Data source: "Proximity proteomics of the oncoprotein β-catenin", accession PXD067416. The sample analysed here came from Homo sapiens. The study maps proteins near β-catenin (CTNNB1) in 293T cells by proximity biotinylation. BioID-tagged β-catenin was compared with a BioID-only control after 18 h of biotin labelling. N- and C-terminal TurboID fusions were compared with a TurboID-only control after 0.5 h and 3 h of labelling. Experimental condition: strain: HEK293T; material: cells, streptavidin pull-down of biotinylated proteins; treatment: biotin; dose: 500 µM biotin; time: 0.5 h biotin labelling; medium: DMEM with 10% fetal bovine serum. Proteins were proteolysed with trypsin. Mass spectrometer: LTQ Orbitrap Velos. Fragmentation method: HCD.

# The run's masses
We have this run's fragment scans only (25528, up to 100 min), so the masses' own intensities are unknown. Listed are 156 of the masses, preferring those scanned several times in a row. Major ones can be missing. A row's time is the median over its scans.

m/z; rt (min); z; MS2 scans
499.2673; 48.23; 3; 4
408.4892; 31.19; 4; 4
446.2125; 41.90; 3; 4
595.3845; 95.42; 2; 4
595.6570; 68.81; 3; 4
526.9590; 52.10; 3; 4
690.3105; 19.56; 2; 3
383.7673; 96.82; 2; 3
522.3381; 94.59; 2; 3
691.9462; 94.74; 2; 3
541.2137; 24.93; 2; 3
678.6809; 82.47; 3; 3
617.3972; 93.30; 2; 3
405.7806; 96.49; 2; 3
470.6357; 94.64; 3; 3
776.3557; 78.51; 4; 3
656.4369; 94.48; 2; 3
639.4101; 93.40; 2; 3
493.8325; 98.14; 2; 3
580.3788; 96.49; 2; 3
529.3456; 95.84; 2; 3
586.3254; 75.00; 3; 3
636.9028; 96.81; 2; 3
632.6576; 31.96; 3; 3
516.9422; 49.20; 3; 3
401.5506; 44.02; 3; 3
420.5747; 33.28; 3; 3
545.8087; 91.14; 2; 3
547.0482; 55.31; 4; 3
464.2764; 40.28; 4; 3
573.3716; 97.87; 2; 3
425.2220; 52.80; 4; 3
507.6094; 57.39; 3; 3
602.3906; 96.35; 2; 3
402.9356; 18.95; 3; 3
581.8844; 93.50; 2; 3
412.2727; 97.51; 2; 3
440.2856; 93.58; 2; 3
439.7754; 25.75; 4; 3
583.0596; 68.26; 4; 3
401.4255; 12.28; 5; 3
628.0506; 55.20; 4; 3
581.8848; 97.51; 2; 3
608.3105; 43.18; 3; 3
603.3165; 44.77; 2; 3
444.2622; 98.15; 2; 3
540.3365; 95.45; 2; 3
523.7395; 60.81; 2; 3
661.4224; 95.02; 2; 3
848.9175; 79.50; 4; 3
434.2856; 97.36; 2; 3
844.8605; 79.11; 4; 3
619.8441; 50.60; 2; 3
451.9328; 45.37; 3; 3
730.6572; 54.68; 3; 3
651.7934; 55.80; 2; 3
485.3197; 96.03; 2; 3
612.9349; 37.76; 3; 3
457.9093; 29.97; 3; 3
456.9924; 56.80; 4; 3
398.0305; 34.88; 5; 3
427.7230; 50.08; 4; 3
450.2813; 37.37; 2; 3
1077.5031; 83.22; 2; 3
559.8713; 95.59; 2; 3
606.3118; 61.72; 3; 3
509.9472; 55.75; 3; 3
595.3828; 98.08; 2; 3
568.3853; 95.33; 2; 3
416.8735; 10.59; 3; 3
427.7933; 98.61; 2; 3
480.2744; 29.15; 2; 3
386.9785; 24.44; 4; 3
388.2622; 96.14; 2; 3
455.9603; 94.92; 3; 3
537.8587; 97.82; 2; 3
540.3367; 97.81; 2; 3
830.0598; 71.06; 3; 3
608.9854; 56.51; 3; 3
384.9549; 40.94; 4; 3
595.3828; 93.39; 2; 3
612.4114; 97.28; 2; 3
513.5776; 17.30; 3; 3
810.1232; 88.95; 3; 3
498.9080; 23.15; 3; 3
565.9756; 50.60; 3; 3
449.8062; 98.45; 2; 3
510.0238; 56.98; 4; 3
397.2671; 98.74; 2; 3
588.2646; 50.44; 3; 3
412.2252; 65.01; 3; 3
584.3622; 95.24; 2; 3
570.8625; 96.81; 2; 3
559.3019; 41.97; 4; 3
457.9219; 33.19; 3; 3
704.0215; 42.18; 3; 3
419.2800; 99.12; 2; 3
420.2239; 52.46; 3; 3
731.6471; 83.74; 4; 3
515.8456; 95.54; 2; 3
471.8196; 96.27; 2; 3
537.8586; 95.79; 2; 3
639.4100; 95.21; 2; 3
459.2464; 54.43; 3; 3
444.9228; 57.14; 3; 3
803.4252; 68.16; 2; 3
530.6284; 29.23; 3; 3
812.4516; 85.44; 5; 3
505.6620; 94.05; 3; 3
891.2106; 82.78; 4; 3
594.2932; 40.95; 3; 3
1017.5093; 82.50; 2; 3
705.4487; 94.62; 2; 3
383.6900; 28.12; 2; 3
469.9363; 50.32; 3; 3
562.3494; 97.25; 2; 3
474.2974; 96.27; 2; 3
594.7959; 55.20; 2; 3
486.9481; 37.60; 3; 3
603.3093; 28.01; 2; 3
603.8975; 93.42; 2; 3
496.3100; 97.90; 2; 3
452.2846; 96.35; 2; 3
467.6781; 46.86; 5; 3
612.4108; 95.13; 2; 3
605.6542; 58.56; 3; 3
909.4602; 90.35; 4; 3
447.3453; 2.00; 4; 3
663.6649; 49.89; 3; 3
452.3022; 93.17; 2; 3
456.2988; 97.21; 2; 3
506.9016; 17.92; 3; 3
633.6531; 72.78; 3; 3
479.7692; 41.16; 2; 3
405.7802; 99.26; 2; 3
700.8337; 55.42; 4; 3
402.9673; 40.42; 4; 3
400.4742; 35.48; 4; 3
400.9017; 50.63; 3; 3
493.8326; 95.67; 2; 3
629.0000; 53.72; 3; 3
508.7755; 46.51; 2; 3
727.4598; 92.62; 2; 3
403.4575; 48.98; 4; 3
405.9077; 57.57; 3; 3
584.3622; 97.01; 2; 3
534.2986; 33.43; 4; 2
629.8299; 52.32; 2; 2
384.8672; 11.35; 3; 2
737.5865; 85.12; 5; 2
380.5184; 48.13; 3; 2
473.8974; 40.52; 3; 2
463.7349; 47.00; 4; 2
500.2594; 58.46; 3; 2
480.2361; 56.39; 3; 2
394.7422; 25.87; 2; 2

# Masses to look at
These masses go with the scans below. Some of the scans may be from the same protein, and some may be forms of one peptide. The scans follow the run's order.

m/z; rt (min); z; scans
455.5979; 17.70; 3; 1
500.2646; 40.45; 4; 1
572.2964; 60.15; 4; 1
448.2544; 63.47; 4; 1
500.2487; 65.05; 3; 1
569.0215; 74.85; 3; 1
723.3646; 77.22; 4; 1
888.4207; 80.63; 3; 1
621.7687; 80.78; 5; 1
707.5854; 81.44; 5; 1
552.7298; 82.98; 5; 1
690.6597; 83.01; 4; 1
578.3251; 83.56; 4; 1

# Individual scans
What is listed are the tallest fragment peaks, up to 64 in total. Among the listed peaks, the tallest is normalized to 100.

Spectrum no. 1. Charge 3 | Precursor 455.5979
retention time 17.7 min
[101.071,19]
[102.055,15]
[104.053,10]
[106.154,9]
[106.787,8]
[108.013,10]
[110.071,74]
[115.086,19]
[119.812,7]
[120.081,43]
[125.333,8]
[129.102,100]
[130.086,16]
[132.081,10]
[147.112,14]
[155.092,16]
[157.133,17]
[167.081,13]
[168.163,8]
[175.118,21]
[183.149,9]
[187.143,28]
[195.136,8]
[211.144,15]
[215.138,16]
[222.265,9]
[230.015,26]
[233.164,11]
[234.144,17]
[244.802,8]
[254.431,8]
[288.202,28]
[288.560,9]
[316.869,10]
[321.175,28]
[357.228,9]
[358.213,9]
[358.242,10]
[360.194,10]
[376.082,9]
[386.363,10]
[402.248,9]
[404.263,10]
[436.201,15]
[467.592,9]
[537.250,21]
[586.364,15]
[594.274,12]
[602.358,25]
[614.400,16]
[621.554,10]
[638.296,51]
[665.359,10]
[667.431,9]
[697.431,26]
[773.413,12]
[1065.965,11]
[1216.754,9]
Fragment ions:
120.081: imm F
129.102: b2^2
130.086: y1-NH3
147.112: y1
234.144: y2
321.175: y3
358.213: int. PLF
436.201: y4
537.250: y5
614.400: b5
638.296: y6
Leading candidate: KKPLFITTDSSK
P(correct): 0.99
Competing matches: -
From: Lysine-specific demethylase 3B (KDM3B, Q7LBC6)

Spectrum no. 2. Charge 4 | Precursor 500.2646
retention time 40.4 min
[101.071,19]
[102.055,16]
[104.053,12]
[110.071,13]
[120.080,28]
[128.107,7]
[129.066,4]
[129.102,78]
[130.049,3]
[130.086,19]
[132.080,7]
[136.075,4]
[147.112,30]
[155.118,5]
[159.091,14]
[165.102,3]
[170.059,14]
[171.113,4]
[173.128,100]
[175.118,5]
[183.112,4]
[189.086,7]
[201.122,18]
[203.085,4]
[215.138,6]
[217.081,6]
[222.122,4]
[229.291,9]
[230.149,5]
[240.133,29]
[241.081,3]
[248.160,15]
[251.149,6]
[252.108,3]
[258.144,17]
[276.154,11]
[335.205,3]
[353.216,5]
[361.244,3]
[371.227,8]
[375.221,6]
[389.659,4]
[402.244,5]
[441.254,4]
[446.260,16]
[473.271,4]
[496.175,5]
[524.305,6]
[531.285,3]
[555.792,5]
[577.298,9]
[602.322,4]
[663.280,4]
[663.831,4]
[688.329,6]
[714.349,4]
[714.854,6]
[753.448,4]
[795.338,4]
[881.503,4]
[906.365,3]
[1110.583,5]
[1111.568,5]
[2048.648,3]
Fragment ions:
102.055: imm E
129.102: y1-H2O
130.086: y1-NH3
136.075: imm Y
147.112: y1
173.128: a2
183.112: b2-H2O
201.122: b2
230.149: y2-H2O
248.160: y2
353.216: int. EKI-H2O
361.244: y3
371.227: int. EKI
441.254: y8^2
524.305: y4
555.792: y11^2
663.831: y13^2
714.349: y14^2
714.854: y14^2+i
753.448: y6
881.503: y8
1110.583: y11
1111.568: y11+i
Leading candidate: TVEKITSEGGDGATKYITK
P(correct): 0.99
Competing matches: -
From: Neurofilament medium polypeptide (NEFM, P07197)

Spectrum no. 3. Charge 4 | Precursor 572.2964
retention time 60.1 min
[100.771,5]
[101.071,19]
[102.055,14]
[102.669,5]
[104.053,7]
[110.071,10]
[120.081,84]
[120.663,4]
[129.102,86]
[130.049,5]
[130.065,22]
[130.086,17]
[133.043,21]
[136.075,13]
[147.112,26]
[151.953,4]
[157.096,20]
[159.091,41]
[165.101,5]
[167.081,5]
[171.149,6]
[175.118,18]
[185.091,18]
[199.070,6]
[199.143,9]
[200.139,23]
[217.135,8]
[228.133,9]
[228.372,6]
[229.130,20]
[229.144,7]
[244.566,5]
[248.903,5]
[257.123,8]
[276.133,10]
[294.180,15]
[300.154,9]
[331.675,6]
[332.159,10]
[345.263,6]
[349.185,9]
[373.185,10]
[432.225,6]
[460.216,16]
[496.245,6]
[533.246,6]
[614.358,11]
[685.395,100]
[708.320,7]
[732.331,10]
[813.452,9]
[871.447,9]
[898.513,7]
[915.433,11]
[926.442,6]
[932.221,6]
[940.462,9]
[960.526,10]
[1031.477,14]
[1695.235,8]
Fragment ions:
101.071: imm Q
102.055: imm E
120.081: b2-H2O^2
129.102: y1-H2O
130.086: y1-NH3
136.075: imm Y
147.112: y1
159.091: imm W
257.123: int. QGA
294.180: y2
373.185: int. SWV
496.245: b5-NH3
Leading candidate: KQGAQFKEYRPETGSWVFK
P(correct): 0.60
Competing matches: something else, 0.40
From: Nuclear pore complex protein Nup98-Nup96 (NUP98, P52948), if the peptide is right

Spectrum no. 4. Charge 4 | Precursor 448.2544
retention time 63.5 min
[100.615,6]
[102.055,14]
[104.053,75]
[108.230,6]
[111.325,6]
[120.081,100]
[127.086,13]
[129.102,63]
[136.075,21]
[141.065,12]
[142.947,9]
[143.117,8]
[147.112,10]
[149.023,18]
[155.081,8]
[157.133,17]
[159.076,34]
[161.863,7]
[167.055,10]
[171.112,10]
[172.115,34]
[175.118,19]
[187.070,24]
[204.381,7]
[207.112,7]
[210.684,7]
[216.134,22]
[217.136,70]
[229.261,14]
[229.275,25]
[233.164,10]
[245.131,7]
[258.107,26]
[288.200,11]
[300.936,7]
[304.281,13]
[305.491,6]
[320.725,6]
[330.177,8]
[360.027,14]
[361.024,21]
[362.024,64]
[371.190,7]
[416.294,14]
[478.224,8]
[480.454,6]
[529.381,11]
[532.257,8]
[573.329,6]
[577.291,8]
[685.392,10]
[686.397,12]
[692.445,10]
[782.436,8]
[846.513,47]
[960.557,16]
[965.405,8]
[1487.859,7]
Fragment ions:
102.055: imm E
104.053: imm M
136.075: imm Y
175.118: y1
217.136: a2
245.131: b2
258.107: int. GEA
288.200: y2
330.177: int. SKN
371.190: int. LGEA
416.294: y3
529.381: y4
692.445: y5
846.513: y7
960.557: y8
Leading candidate: MLGEALSKNPGYIKLR
P(correct): 0.99
Competing matches: -
From: Prohibitin-2 (PHB2, Q99623)

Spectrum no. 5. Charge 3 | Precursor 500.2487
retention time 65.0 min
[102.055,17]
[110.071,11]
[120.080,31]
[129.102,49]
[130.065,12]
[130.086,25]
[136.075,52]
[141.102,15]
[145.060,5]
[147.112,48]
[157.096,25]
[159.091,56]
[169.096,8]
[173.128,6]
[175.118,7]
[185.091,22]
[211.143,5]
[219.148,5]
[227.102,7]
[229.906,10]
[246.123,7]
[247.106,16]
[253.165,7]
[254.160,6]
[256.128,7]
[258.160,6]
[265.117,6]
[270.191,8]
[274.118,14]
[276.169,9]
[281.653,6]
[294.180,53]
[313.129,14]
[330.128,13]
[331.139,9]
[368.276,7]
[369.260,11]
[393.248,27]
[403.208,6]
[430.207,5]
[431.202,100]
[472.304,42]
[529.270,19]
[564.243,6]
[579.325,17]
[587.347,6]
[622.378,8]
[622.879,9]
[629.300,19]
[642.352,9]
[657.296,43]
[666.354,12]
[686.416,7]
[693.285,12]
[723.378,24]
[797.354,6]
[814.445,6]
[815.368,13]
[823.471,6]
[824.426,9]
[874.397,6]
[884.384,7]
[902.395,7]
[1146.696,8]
Fragment ions:
102.055: a1
120.080: imm F
129.102: y1-H2O
130.086: y1-NH3
136.075: imm Y
145.060: int. GS
147.112: y1
159.091: imm W
227.102: int. PE
246.123: int. SW-CO
254.160: int. RP
265.117: a2
274.118: int. SW
276.169: y2-H2O
281.653: y4-NH3^2
294.180: y2
313.129: int. GSW-H2O
331.139: int. GSW
393.248: y3
430.207: int. GSWV
431.202: b3-H2O
579.325: y4
657.296: b5-H2O
666.354: y5
723.378: y6
815.368: b7-H2O
824.426: y7
902.395: b8-H2O
Leading candidate: EYRPETGSWVFK
P(correct): 0.99
Competing matches: -
From: Nuclear pore complex protein Nup98-Nup96 (NUP98, P52948)
Looks chimeric with: SRLGDLYEEEMR (3+, m/z 499.90): y1 175.118, b5 529.270, y4 564.243, b6 642.352, y5 693.285

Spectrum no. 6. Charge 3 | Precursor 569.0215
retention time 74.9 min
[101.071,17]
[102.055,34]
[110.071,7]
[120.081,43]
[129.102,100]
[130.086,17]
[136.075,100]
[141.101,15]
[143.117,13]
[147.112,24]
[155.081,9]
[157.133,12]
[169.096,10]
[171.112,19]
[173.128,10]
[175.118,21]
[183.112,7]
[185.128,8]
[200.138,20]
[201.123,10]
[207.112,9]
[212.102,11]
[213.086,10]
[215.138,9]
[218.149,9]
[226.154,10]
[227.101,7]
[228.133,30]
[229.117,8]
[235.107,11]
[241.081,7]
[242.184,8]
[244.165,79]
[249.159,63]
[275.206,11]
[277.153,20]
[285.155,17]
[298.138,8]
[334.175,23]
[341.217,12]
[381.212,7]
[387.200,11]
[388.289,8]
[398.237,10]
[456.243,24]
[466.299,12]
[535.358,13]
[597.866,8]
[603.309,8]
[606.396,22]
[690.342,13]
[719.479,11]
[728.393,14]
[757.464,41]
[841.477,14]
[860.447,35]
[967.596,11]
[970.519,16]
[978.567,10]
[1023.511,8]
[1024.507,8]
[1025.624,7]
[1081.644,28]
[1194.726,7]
Fragment ions:
101.071: imm Q
143.117: a2
171.112: b2
175.118: y1
381.212: b4-NH3
398.237: b4
597.866: y12^2
606.396: b6-H2O
757.464: y7
967.596: y9
1081.644: y11
1194.726: y12
Leading candidate: LGINLLGGPLGGKQVIR
P(correct): 0.90
Competing matches: -
From: Serine/threonine-protein kinase Nek9 (NEK9, Q8TD19)

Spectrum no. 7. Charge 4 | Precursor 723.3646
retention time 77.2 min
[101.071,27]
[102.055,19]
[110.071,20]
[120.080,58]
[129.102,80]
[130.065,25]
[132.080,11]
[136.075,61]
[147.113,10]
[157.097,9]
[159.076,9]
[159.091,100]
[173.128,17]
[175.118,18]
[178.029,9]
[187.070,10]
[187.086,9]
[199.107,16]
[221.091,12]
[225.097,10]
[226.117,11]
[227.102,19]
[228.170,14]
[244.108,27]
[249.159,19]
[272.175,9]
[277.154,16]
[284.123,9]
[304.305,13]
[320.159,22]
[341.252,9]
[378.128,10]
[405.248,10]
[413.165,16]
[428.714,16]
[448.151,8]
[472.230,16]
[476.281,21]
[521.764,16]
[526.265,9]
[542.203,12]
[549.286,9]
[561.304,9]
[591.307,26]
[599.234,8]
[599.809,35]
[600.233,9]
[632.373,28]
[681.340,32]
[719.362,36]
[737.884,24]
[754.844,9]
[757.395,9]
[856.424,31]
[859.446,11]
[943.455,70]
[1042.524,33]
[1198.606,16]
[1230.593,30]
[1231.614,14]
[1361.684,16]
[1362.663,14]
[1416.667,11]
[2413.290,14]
Fragment ions:
101.071: imm Q
102.055: imm E
110.071: imm H
129.102: int. GV-CO
136.075: imm Y
157.097: int. GV
159.076: int. EG-CO
159.091: imm W
175.118: y1
187.070: int. EG
199.107: int. PE-CO
221.091: int. YG
225.097: int. SH
226.117: int. QP
227.102: int. PE
228.170: b2
244.108: int. GW
249.159: int. IY-CO
277.154: int. IY
284.123: int. PEG
320.159: int. YGV
341.252: b3
405.248: int. KIY
413.165: int. PEGE
428.714: y7^2
472.230: y8^2
476.281: y4
521.764: y9^2
542.203: int. PEGEE
591.307: y5
599.234: int. PEGEEG
599.809: y11^2
632.373: b5
681.340: y12^2
719.362: y6
737.884: y13^2
856.424: y7
943.455: y8
1042.524: y9
1198.606: y11
1230.593: b11
1231.614: b11+i
1361.684: y12
1416.667: b12
Leading candidate: VKIYQPEGEEGWLYGVVSHQDSITR
P(correct): 0.99
Competing matches: -
From: Lysine-specific demethylase 3B (KDM3B, Q7LBC6)

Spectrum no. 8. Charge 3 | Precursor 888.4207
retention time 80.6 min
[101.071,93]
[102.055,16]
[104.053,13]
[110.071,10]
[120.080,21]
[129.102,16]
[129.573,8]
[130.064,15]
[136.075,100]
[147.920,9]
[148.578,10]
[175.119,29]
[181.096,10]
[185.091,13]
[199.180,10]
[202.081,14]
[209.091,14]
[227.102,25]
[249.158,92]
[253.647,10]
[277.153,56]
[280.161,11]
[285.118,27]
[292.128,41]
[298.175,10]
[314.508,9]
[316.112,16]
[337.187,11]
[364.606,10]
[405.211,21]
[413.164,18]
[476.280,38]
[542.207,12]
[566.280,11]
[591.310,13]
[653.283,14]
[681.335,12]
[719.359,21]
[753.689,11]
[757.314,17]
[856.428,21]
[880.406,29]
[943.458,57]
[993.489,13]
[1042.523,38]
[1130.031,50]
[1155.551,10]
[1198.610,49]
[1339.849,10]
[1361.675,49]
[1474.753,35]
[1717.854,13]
Against scan 7, the neutral mass is about 227.19 Da lighter. Shared peaks include that scan's y5, y6, y7, y8, y9, y11, y12 and y12^2.
Fragment ions:
101.071: imm Q
102.055: imm E
110.071: imm H
136.075: imm Y
175.119: y1
209.091: int. PE-H2O
227.102: int. PE
249.158: a2
277.153: b2
292.128: int. YQ
316.112: int. EGE
405.211: b3
413.164: int. PEGE
476.280: y4
542.207: int. PEGEE
591.310: y5
681.335: y12^2
719.359: y6
753.689: y20^3
856.428: y7
943.458: y8
1042.523: y9
1130.031: y20^2
1198.610: y11
1361.675: y12
1474.753: y13
1717.854: y15
Leading candidate: IYQPEGEEGWLYGVVSHQDSITR
P(correct): 0.90
Competing matches: -
From: Lysine-specific demethylase 3B (KDM3B, Q7LBC6)

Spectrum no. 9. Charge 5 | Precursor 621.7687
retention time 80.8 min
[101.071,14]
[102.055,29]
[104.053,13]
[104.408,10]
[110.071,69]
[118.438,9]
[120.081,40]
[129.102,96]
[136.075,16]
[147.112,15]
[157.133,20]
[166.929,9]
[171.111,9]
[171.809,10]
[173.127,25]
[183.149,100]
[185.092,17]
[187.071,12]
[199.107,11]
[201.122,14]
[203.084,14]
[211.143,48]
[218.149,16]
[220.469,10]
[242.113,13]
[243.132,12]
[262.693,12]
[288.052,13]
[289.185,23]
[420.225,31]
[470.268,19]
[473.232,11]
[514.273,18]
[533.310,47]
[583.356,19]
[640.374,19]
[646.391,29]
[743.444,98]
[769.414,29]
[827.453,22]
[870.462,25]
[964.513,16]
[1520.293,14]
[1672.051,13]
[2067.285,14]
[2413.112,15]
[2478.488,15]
Fragment ions:
101.071: imm Q
102.055: imm E
104.053: imm M
110.071: imm H
120.081: imm F
129.102: y1-H2O
147.112: y1
201.122: y2-NH3
218.149: y2
289.185: y3
420.225: y4
473.232: b5
533.310: y5
646.391: y6
743.444: y7
827.453: b8
964.513: b9
Leading candidate: GSAKELLQHPFLKLAKPLSSLTPLIMAAK at M+2
P(correct): 0.90
Competing matches: -
From: Serine/threonine-protein kinase PAK 2 (PAK2, Q13177)

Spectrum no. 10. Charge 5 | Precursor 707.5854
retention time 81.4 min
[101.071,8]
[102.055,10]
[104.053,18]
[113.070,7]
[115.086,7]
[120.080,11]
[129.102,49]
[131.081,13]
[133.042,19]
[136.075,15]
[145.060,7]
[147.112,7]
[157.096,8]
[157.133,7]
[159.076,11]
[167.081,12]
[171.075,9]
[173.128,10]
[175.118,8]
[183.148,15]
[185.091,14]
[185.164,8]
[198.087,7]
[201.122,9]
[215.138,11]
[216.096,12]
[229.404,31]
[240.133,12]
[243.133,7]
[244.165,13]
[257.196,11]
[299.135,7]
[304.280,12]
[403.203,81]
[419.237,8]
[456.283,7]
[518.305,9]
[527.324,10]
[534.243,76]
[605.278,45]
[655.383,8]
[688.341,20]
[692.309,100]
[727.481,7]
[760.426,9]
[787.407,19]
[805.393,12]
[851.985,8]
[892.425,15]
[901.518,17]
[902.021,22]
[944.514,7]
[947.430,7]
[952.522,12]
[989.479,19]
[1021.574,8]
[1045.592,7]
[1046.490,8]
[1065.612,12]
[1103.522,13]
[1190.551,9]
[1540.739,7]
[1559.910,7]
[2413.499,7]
Fragment ions:
104.053: imm M
120.080: imm F
129.102: b2^2
131.081: int. SA-CO
145.060: int. SG
157.096: int. GV
159.076: int. SA
167.081: int. PS-H2O
173.128: int. SL-CO
175.118: y1
185.091: int. PS
198.087: int. GSA-H2O
201.122: int. SL
215.138: int. IT
216.096: int. GSA
257.196: b2
299.135: int. SGGP
403.203: y4
456.283: b8-H2O^2
534.243: y5
605.278: y6
692.309: y7
727.481: b6
805.393: y8
851.985: b16^2
892.425: y9
901.518: b17^2
902.021: b17^2+i
989.479: y10
1021.574: b20-NH3^2
1046.490: y11
1065.612: b21^2
1103.522: y12
1190.551: y13
Leading candidate: KKPLFITTDSSKLVSGVLGSALTSGGPSLSAMGNGR
P(correct): 0.90
Competing matches: -
From: Lysine-specific demethylase 3B (KDM3B, Q7LBC6)

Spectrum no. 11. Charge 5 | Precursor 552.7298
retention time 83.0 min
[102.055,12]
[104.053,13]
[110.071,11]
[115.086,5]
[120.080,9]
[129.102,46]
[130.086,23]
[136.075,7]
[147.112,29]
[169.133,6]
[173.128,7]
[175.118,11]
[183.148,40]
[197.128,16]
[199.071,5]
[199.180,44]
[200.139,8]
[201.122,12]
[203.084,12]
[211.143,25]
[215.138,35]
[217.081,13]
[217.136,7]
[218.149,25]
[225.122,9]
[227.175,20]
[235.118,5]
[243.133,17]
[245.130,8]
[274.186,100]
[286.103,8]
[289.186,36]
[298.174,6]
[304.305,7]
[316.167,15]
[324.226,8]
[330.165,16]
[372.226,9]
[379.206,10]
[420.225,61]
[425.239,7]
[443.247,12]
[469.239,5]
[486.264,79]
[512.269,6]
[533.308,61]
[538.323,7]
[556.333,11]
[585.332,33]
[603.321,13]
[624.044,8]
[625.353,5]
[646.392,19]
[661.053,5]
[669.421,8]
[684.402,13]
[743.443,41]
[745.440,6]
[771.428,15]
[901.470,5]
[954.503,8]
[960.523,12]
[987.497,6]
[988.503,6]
Fragment ions:
102.055: a1
104.053: imm M
110.071: imm H
120.080: imm F
129.102: y1-H2O
130.086: y1-NH3
147.112: y1
200.139: y2-H2O
201.122: y2-NH3
215.138: a2
218.149: y2
225.122: b2-H2O
243.133: b2
289.186: y3
298.174: int. PLS
316.167: int. IMA
324.226: int. PLI
372.226: y7^2
379.206: int. LQH
420.225: y4
533.308: y5
603.321: b5-H2O
646.392: y6
743.443: y7
960.523: b8-H2O
Leading candidate: ELLQHPFLKLAKPLSSLTPLIMAAK
P(correct): 0.90
Competing matches: -
From: Serine/threonine-protein kinase PAK 2 (PAK2, Q13177)

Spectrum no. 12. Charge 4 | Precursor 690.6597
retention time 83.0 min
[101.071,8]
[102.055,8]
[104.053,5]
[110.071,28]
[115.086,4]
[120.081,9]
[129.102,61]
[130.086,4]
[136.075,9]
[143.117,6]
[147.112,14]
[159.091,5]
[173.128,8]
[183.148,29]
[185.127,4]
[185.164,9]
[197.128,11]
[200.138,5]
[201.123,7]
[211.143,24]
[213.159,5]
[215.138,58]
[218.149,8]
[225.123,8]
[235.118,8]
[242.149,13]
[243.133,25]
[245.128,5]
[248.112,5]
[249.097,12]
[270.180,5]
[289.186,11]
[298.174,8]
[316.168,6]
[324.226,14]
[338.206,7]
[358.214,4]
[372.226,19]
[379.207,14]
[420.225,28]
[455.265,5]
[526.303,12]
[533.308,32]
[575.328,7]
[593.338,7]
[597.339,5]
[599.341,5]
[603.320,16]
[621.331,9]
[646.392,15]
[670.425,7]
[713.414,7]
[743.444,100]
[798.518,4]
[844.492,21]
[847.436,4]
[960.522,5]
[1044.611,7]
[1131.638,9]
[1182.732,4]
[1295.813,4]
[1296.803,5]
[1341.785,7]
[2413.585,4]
Same neutral mass as scan 11, in a different charge state and at about the same time. Shared peaks include that scan's y1, y2, y3, y4, y5, y6, y7 and y7^2.
Fragment ions:
101.071: imm Q
102.055: a1
104.053: imm M
110.071: imm H
120.081: imm F
129.102: y1-H2O
130.086: y1-NH3
147.112: y1
183.148: int. PL-CO
185.127: int. LA
200.138: y2-H2O
201.123: y2-NH3
211.143: int. PL
215.138: a2
218.149: y2
225.123: b2-H2O
235.118: int. HP
242.149: int. LQ
243.133: b2
245.128: int. PF
289.186: y3
298.174: int. PLS
316.168: int. IMA
324.226: int. PLI
338.206: b3-H2O
358.214: int. PFL
372.226: y7^2
379.207: int. LQH
420.225: y4
455.265: int. PLIM
526.303: int. PLIMA
533.308: y5
593.338: a5
597.339: int. PLIMAA
599.341: int. PLSSLT
603.320: b5-H2O
621.331: b5
646.392: y6
670.425: int. PFLKLA
743.444: y7
844.492: y8
847.436: b7-H2O
960.522: b8-H2O
1044.611: y10
1131.638: y11
1341.785: y13
Leading candidate: ELLQHPFLKLAKPLSSLTPLIMAAK
P(correct): 0.99
Competing matches: -
From: Serine/threonine-protein kinase PAK 2 (PAK2, Q13177)

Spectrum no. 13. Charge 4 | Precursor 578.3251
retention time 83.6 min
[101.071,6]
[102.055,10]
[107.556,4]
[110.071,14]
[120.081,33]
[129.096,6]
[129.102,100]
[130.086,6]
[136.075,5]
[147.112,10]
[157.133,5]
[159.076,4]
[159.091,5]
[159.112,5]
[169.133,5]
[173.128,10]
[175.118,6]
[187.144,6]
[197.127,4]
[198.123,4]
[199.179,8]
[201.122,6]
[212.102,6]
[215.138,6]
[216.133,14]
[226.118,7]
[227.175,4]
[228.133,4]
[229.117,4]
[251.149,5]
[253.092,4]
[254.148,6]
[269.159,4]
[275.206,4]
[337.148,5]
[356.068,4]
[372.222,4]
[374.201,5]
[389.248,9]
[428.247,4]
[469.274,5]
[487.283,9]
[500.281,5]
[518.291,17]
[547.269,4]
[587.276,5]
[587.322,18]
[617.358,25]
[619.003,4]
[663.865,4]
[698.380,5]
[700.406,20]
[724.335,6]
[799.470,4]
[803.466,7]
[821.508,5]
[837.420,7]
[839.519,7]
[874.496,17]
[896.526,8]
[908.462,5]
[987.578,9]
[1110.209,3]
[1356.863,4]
Fragment ions:
102.055: imm E
110.071: imm H
120.081: imm F
129.102: y1-H2O
130.086: y1-NH3
147.112: y1
198.123: b2-H2O
216.133: b2
269.159: b3-H2O
275.206: y2
372.222: y3-NH3
374.201: b4
389.248: y3
469.274: b5-H2O
487.283: b5
500.281: y4-H2O
518.291: y4
587.276: int. PNFLD
617.358: y5
698.380: b7
724.335: int. PNFLDH
803.466: y7
874.496: y8
987.578: y9
Leading candidate: SKASLPNFLDHIIASVVENKK
P(correct): 0.99
Competing matches: -
From: Lysine-specific demethylase 3B (KDM3B, Q7LBC6)

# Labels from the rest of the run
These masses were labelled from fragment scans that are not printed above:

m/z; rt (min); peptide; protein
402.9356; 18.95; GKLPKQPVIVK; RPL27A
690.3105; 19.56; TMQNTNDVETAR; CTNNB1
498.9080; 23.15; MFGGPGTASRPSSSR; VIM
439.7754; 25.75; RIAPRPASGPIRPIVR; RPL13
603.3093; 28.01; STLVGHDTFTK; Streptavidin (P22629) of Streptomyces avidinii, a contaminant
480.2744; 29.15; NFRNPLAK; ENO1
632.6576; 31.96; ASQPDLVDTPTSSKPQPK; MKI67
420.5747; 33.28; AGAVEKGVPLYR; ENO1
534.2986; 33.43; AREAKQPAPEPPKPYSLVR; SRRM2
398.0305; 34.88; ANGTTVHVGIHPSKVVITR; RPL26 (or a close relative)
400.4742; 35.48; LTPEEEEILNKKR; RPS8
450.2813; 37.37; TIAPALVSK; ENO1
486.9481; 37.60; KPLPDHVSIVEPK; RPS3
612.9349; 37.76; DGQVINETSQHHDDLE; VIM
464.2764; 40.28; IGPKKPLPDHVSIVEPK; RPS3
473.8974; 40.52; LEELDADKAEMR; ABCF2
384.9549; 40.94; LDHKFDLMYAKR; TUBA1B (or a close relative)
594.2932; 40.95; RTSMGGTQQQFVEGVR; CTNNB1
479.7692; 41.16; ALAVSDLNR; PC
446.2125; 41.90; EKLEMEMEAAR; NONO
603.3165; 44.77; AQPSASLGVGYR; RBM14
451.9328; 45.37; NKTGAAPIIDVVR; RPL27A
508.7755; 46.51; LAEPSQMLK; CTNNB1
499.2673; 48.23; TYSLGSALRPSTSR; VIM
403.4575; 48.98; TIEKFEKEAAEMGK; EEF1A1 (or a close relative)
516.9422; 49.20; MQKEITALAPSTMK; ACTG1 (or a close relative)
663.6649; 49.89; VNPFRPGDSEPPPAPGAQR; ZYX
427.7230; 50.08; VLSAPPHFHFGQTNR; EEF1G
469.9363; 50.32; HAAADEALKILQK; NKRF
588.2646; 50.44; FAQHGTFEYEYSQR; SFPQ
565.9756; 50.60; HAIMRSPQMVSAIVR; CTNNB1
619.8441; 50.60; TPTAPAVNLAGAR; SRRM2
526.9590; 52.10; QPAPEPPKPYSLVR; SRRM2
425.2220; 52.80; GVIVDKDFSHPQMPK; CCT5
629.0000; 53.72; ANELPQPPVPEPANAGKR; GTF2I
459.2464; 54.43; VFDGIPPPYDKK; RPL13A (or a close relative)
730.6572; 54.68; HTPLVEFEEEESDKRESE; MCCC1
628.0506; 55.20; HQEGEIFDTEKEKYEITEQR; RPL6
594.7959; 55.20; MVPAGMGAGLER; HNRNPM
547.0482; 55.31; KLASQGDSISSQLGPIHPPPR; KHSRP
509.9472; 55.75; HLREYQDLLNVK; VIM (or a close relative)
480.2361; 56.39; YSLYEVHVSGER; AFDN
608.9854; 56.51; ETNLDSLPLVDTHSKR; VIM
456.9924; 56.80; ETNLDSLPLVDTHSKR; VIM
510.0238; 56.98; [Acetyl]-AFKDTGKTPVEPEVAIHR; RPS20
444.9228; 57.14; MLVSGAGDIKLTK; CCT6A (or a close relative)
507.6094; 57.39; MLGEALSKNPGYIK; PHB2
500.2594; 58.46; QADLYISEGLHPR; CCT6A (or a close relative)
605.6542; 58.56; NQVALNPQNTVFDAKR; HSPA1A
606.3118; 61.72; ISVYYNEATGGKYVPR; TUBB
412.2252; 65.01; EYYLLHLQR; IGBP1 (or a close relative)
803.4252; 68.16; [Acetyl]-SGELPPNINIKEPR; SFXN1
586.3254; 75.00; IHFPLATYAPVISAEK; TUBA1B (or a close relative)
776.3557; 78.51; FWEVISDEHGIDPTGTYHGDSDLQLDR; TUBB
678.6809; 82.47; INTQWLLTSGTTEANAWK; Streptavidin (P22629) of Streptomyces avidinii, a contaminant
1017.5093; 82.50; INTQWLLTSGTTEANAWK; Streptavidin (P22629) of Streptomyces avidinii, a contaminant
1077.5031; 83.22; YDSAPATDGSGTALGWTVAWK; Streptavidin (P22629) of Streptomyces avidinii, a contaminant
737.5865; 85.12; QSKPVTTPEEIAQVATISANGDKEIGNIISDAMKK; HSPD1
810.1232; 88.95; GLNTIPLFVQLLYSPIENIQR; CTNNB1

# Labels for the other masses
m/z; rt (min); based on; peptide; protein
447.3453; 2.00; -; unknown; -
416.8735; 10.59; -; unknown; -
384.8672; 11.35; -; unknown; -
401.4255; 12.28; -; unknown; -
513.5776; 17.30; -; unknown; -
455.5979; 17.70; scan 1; KKPLFITTDSSK; KDM3B
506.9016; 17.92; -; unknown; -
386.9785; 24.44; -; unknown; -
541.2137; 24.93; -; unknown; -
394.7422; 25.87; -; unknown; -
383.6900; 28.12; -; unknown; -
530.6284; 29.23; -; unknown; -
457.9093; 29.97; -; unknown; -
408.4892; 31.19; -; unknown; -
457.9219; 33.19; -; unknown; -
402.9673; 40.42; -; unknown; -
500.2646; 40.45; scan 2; TVEKITSEGGDGATKYITK; NEFM
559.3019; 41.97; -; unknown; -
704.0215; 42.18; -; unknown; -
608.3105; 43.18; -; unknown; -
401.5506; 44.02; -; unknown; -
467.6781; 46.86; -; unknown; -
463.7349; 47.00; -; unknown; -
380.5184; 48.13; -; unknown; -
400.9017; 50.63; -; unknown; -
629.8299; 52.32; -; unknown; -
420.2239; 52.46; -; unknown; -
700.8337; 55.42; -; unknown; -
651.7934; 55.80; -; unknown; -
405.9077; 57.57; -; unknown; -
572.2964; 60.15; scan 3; KQGAQFKEYRPETGSWVFK (uncertain); NUP98, if the peptide is right
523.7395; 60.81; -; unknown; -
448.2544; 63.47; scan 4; MLGEALSKNPGYIKLR; PHB2
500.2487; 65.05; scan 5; EYRPETGSWVFK; NUP98
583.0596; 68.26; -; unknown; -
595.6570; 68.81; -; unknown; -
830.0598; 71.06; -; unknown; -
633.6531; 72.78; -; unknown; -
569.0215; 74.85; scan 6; LGINLLGGPLGGKQVIR; NEK9
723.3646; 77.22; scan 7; VKIYQPEGEEGWLYGVVSHQDSITR; KDM3B
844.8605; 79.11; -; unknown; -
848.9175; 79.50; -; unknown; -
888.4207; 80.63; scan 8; IYQPEGEEGWLYGVVSHQDSITR; KDM3B
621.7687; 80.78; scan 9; GSAKELLQHPFLKLAKPLSSLTPLIMAAK at M+2; PAK2
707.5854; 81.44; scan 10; KKPLFITTDSSKLVSGVLGSALTSGGPSLSAMGNGR; KDM3B
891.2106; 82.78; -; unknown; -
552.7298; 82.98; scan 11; ELLQHPFLKLAKPLSSLTPLIMAAK; PAK2
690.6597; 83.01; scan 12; ELLQHPFLKLAKPLSSLTPLIMAAK; PAK2
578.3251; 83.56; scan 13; SKASLPNFLDHIIASVVENKK; KDM3B
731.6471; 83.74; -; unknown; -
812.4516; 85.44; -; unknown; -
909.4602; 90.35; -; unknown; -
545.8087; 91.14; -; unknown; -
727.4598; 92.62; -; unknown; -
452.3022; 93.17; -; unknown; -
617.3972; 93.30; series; likely a PEG-type polymer or detergent, in a series with steps of C2H4O; -
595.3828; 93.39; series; likely a PEG-type polymer or detergent, in a series with steps of C2H4O; -
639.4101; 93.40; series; likely a PEG-type polymer or detergent, in a series with steps of C2H4O; -
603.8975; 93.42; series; likely a PEG-type polymer or detergent, in a series with steps of C2H4O; -
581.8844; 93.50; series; likely a PEG-type polymer or detergent, in a series with steps of C2H4O; -
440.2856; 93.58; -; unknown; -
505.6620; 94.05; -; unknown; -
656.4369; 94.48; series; likely a PEG-type polymer or detergent, in a series with steps of C2H4O; -
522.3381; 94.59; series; likely a PEG-type polymer or detergent, in a series with steps of C2H4O; -
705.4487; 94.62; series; likely a PEG-type polymer or detergent, in a series with steps of C2H4O; -
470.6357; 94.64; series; likely a PEG-type polymer or detergent, in a series with steps of C2H4O; -
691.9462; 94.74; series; likely a PEG-type polymer or detergent, in a series with steps of C2H4O; -
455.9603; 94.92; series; likely a PEG-type polymer or detergent, in a series with steps of C2H4O; -
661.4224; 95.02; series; likely a PEG-type polymer or detergent, in a series with steps of C2H4O; -
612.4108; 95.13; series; likely a PEG-type polymer or detergent, in a series with steps of C2H4O; -
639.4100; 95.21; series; likely a PEG-type polymer or detergent, in a series with steps of C2H4O; -
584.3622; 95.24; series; likely a PEG-type polymer or detergent, in a series with steps of C2H4O; -
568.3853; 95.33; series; likely a PEG-type polymer or detergent, in a series with steps of C2H4O; -
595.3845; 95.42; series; likely a PEG-type polymer or detergent, in a series with steps of C2H4O; -
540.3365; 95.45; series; likely a PEG-type polymer or detergent, in a series with steps of C2H4O; -
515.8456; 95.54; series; likely a PEG-type polymer or detergent, in a series with steps of C2H4O; -
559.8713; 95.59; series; likely a PEG-type polymer or detergent, in a series with steps of C2H4O; -
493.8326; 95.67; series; likely a PEG-type polymer or detergent, in a series with steps of C2H4O; -
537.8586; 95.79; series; likely a PEG-type polymer or detergent, in a series with steps of C2H4O; -
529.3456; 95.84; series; likely a PEG-type polymer or detergent, in a series with steps of C2H4O; -
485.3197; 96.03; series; likely a PEG-type polymer or detergent, in a series with steps of C2H4O; -
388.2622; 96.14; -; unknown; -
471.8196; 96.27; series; likely a PEG-type polymer or detergent, in a series with steps of C2H4O; -
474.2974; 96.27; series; likely a PEG-type polymer or detergent, in a series with steps of C2H4O; -
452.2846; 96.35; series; likely a PEG-type polymer or detergent, in a series with steps of C2H4O; -
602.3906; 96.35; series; likely a PEG-type polymer or detergent, in a series with steps of C2H4O; -
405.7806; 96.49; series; likely a PEG-type polymer or detergent, in a series with steps of C2H4O; -
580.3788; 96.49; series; likely a PEG-type polymer or detergent, in a series with steps of C2H4O; -
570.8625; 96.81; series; likely a PEG-type polymer or detergent, in a series with steps of C2H4O; -
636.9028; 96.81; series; likely a PEG-type polymer or detergent, in a series with steps of C2H4O; -
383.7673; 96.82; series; likely a PEG-type polymer or detergent, in a series with steps of C2H4O; -
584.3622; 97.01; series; likely a PEG-type polymer or detergent, in a series with steps of C2H4O; -
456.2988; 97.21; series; likely a PEG-type polymer or detergent, in a series with steps of C2H4O; -
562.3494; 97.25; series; likely a PEG-type polymer or detergent, in a series with steps of C2H4O; -
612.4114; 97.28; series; likely a PEG-type polymer or detergent, in a series with steps of C2H4O; -
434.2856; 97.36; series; likely a PEG-type polymer or detergent, in a series with steps of C2H4O; -
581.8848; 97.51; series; likely a PEG-type polymer or detergent, in a series with steps of C2H4O; -
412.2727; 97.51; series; likely a PEG-type polymer or detergent, in a series with steps of C2H4O; -
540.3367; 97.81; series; likely a PEG-type polymer or detergent, in a series with steps of C2H4O; -
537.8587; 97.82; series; likely a PEG-type polymer or detergent, in a series with steps of C2H4O; -
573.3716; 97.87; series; likely a PEG-type polymer or detergent, in a series with steps of C2H4O; -
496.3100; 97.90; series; likely a PEG-type polymer or detergent, in a series with steps of C2H4O; -
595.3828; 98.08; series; likely a PEG-type polymer or detergent, in a series with steps of C2H4O; -
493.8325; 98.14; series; likely a PEG-type polymer or detergent, in a series with steps of C2H4O; -
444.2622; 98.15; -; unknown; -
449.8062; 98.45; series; likely a PEG-type polymer or detergent, in a series with steps of C2H4O; -
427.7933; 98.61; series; likely a PEG-type polymer or detergent, in a series with steps of C2H4O; -
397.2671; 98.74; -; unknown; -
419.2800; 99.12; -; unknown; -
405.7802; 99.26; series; likely a PEG-type polymer or detergent, in a series with steps of C2H4O; -

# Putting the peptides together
- Scans 1, 7, 8, 10 and 13: 5 peptides of Lysine-specific demethylase 3B (KDM3B, Q7LBC6). These scans cover residues 203-227, 689-724 and 1328-1348 of its 1761 residues.
- Scans 9, 11 and 12: 2 peptides of Serine/threonine-protein kinase PAK 2 (PAK2, Q13177). These scans cover residues 489-517 of its 524 residues.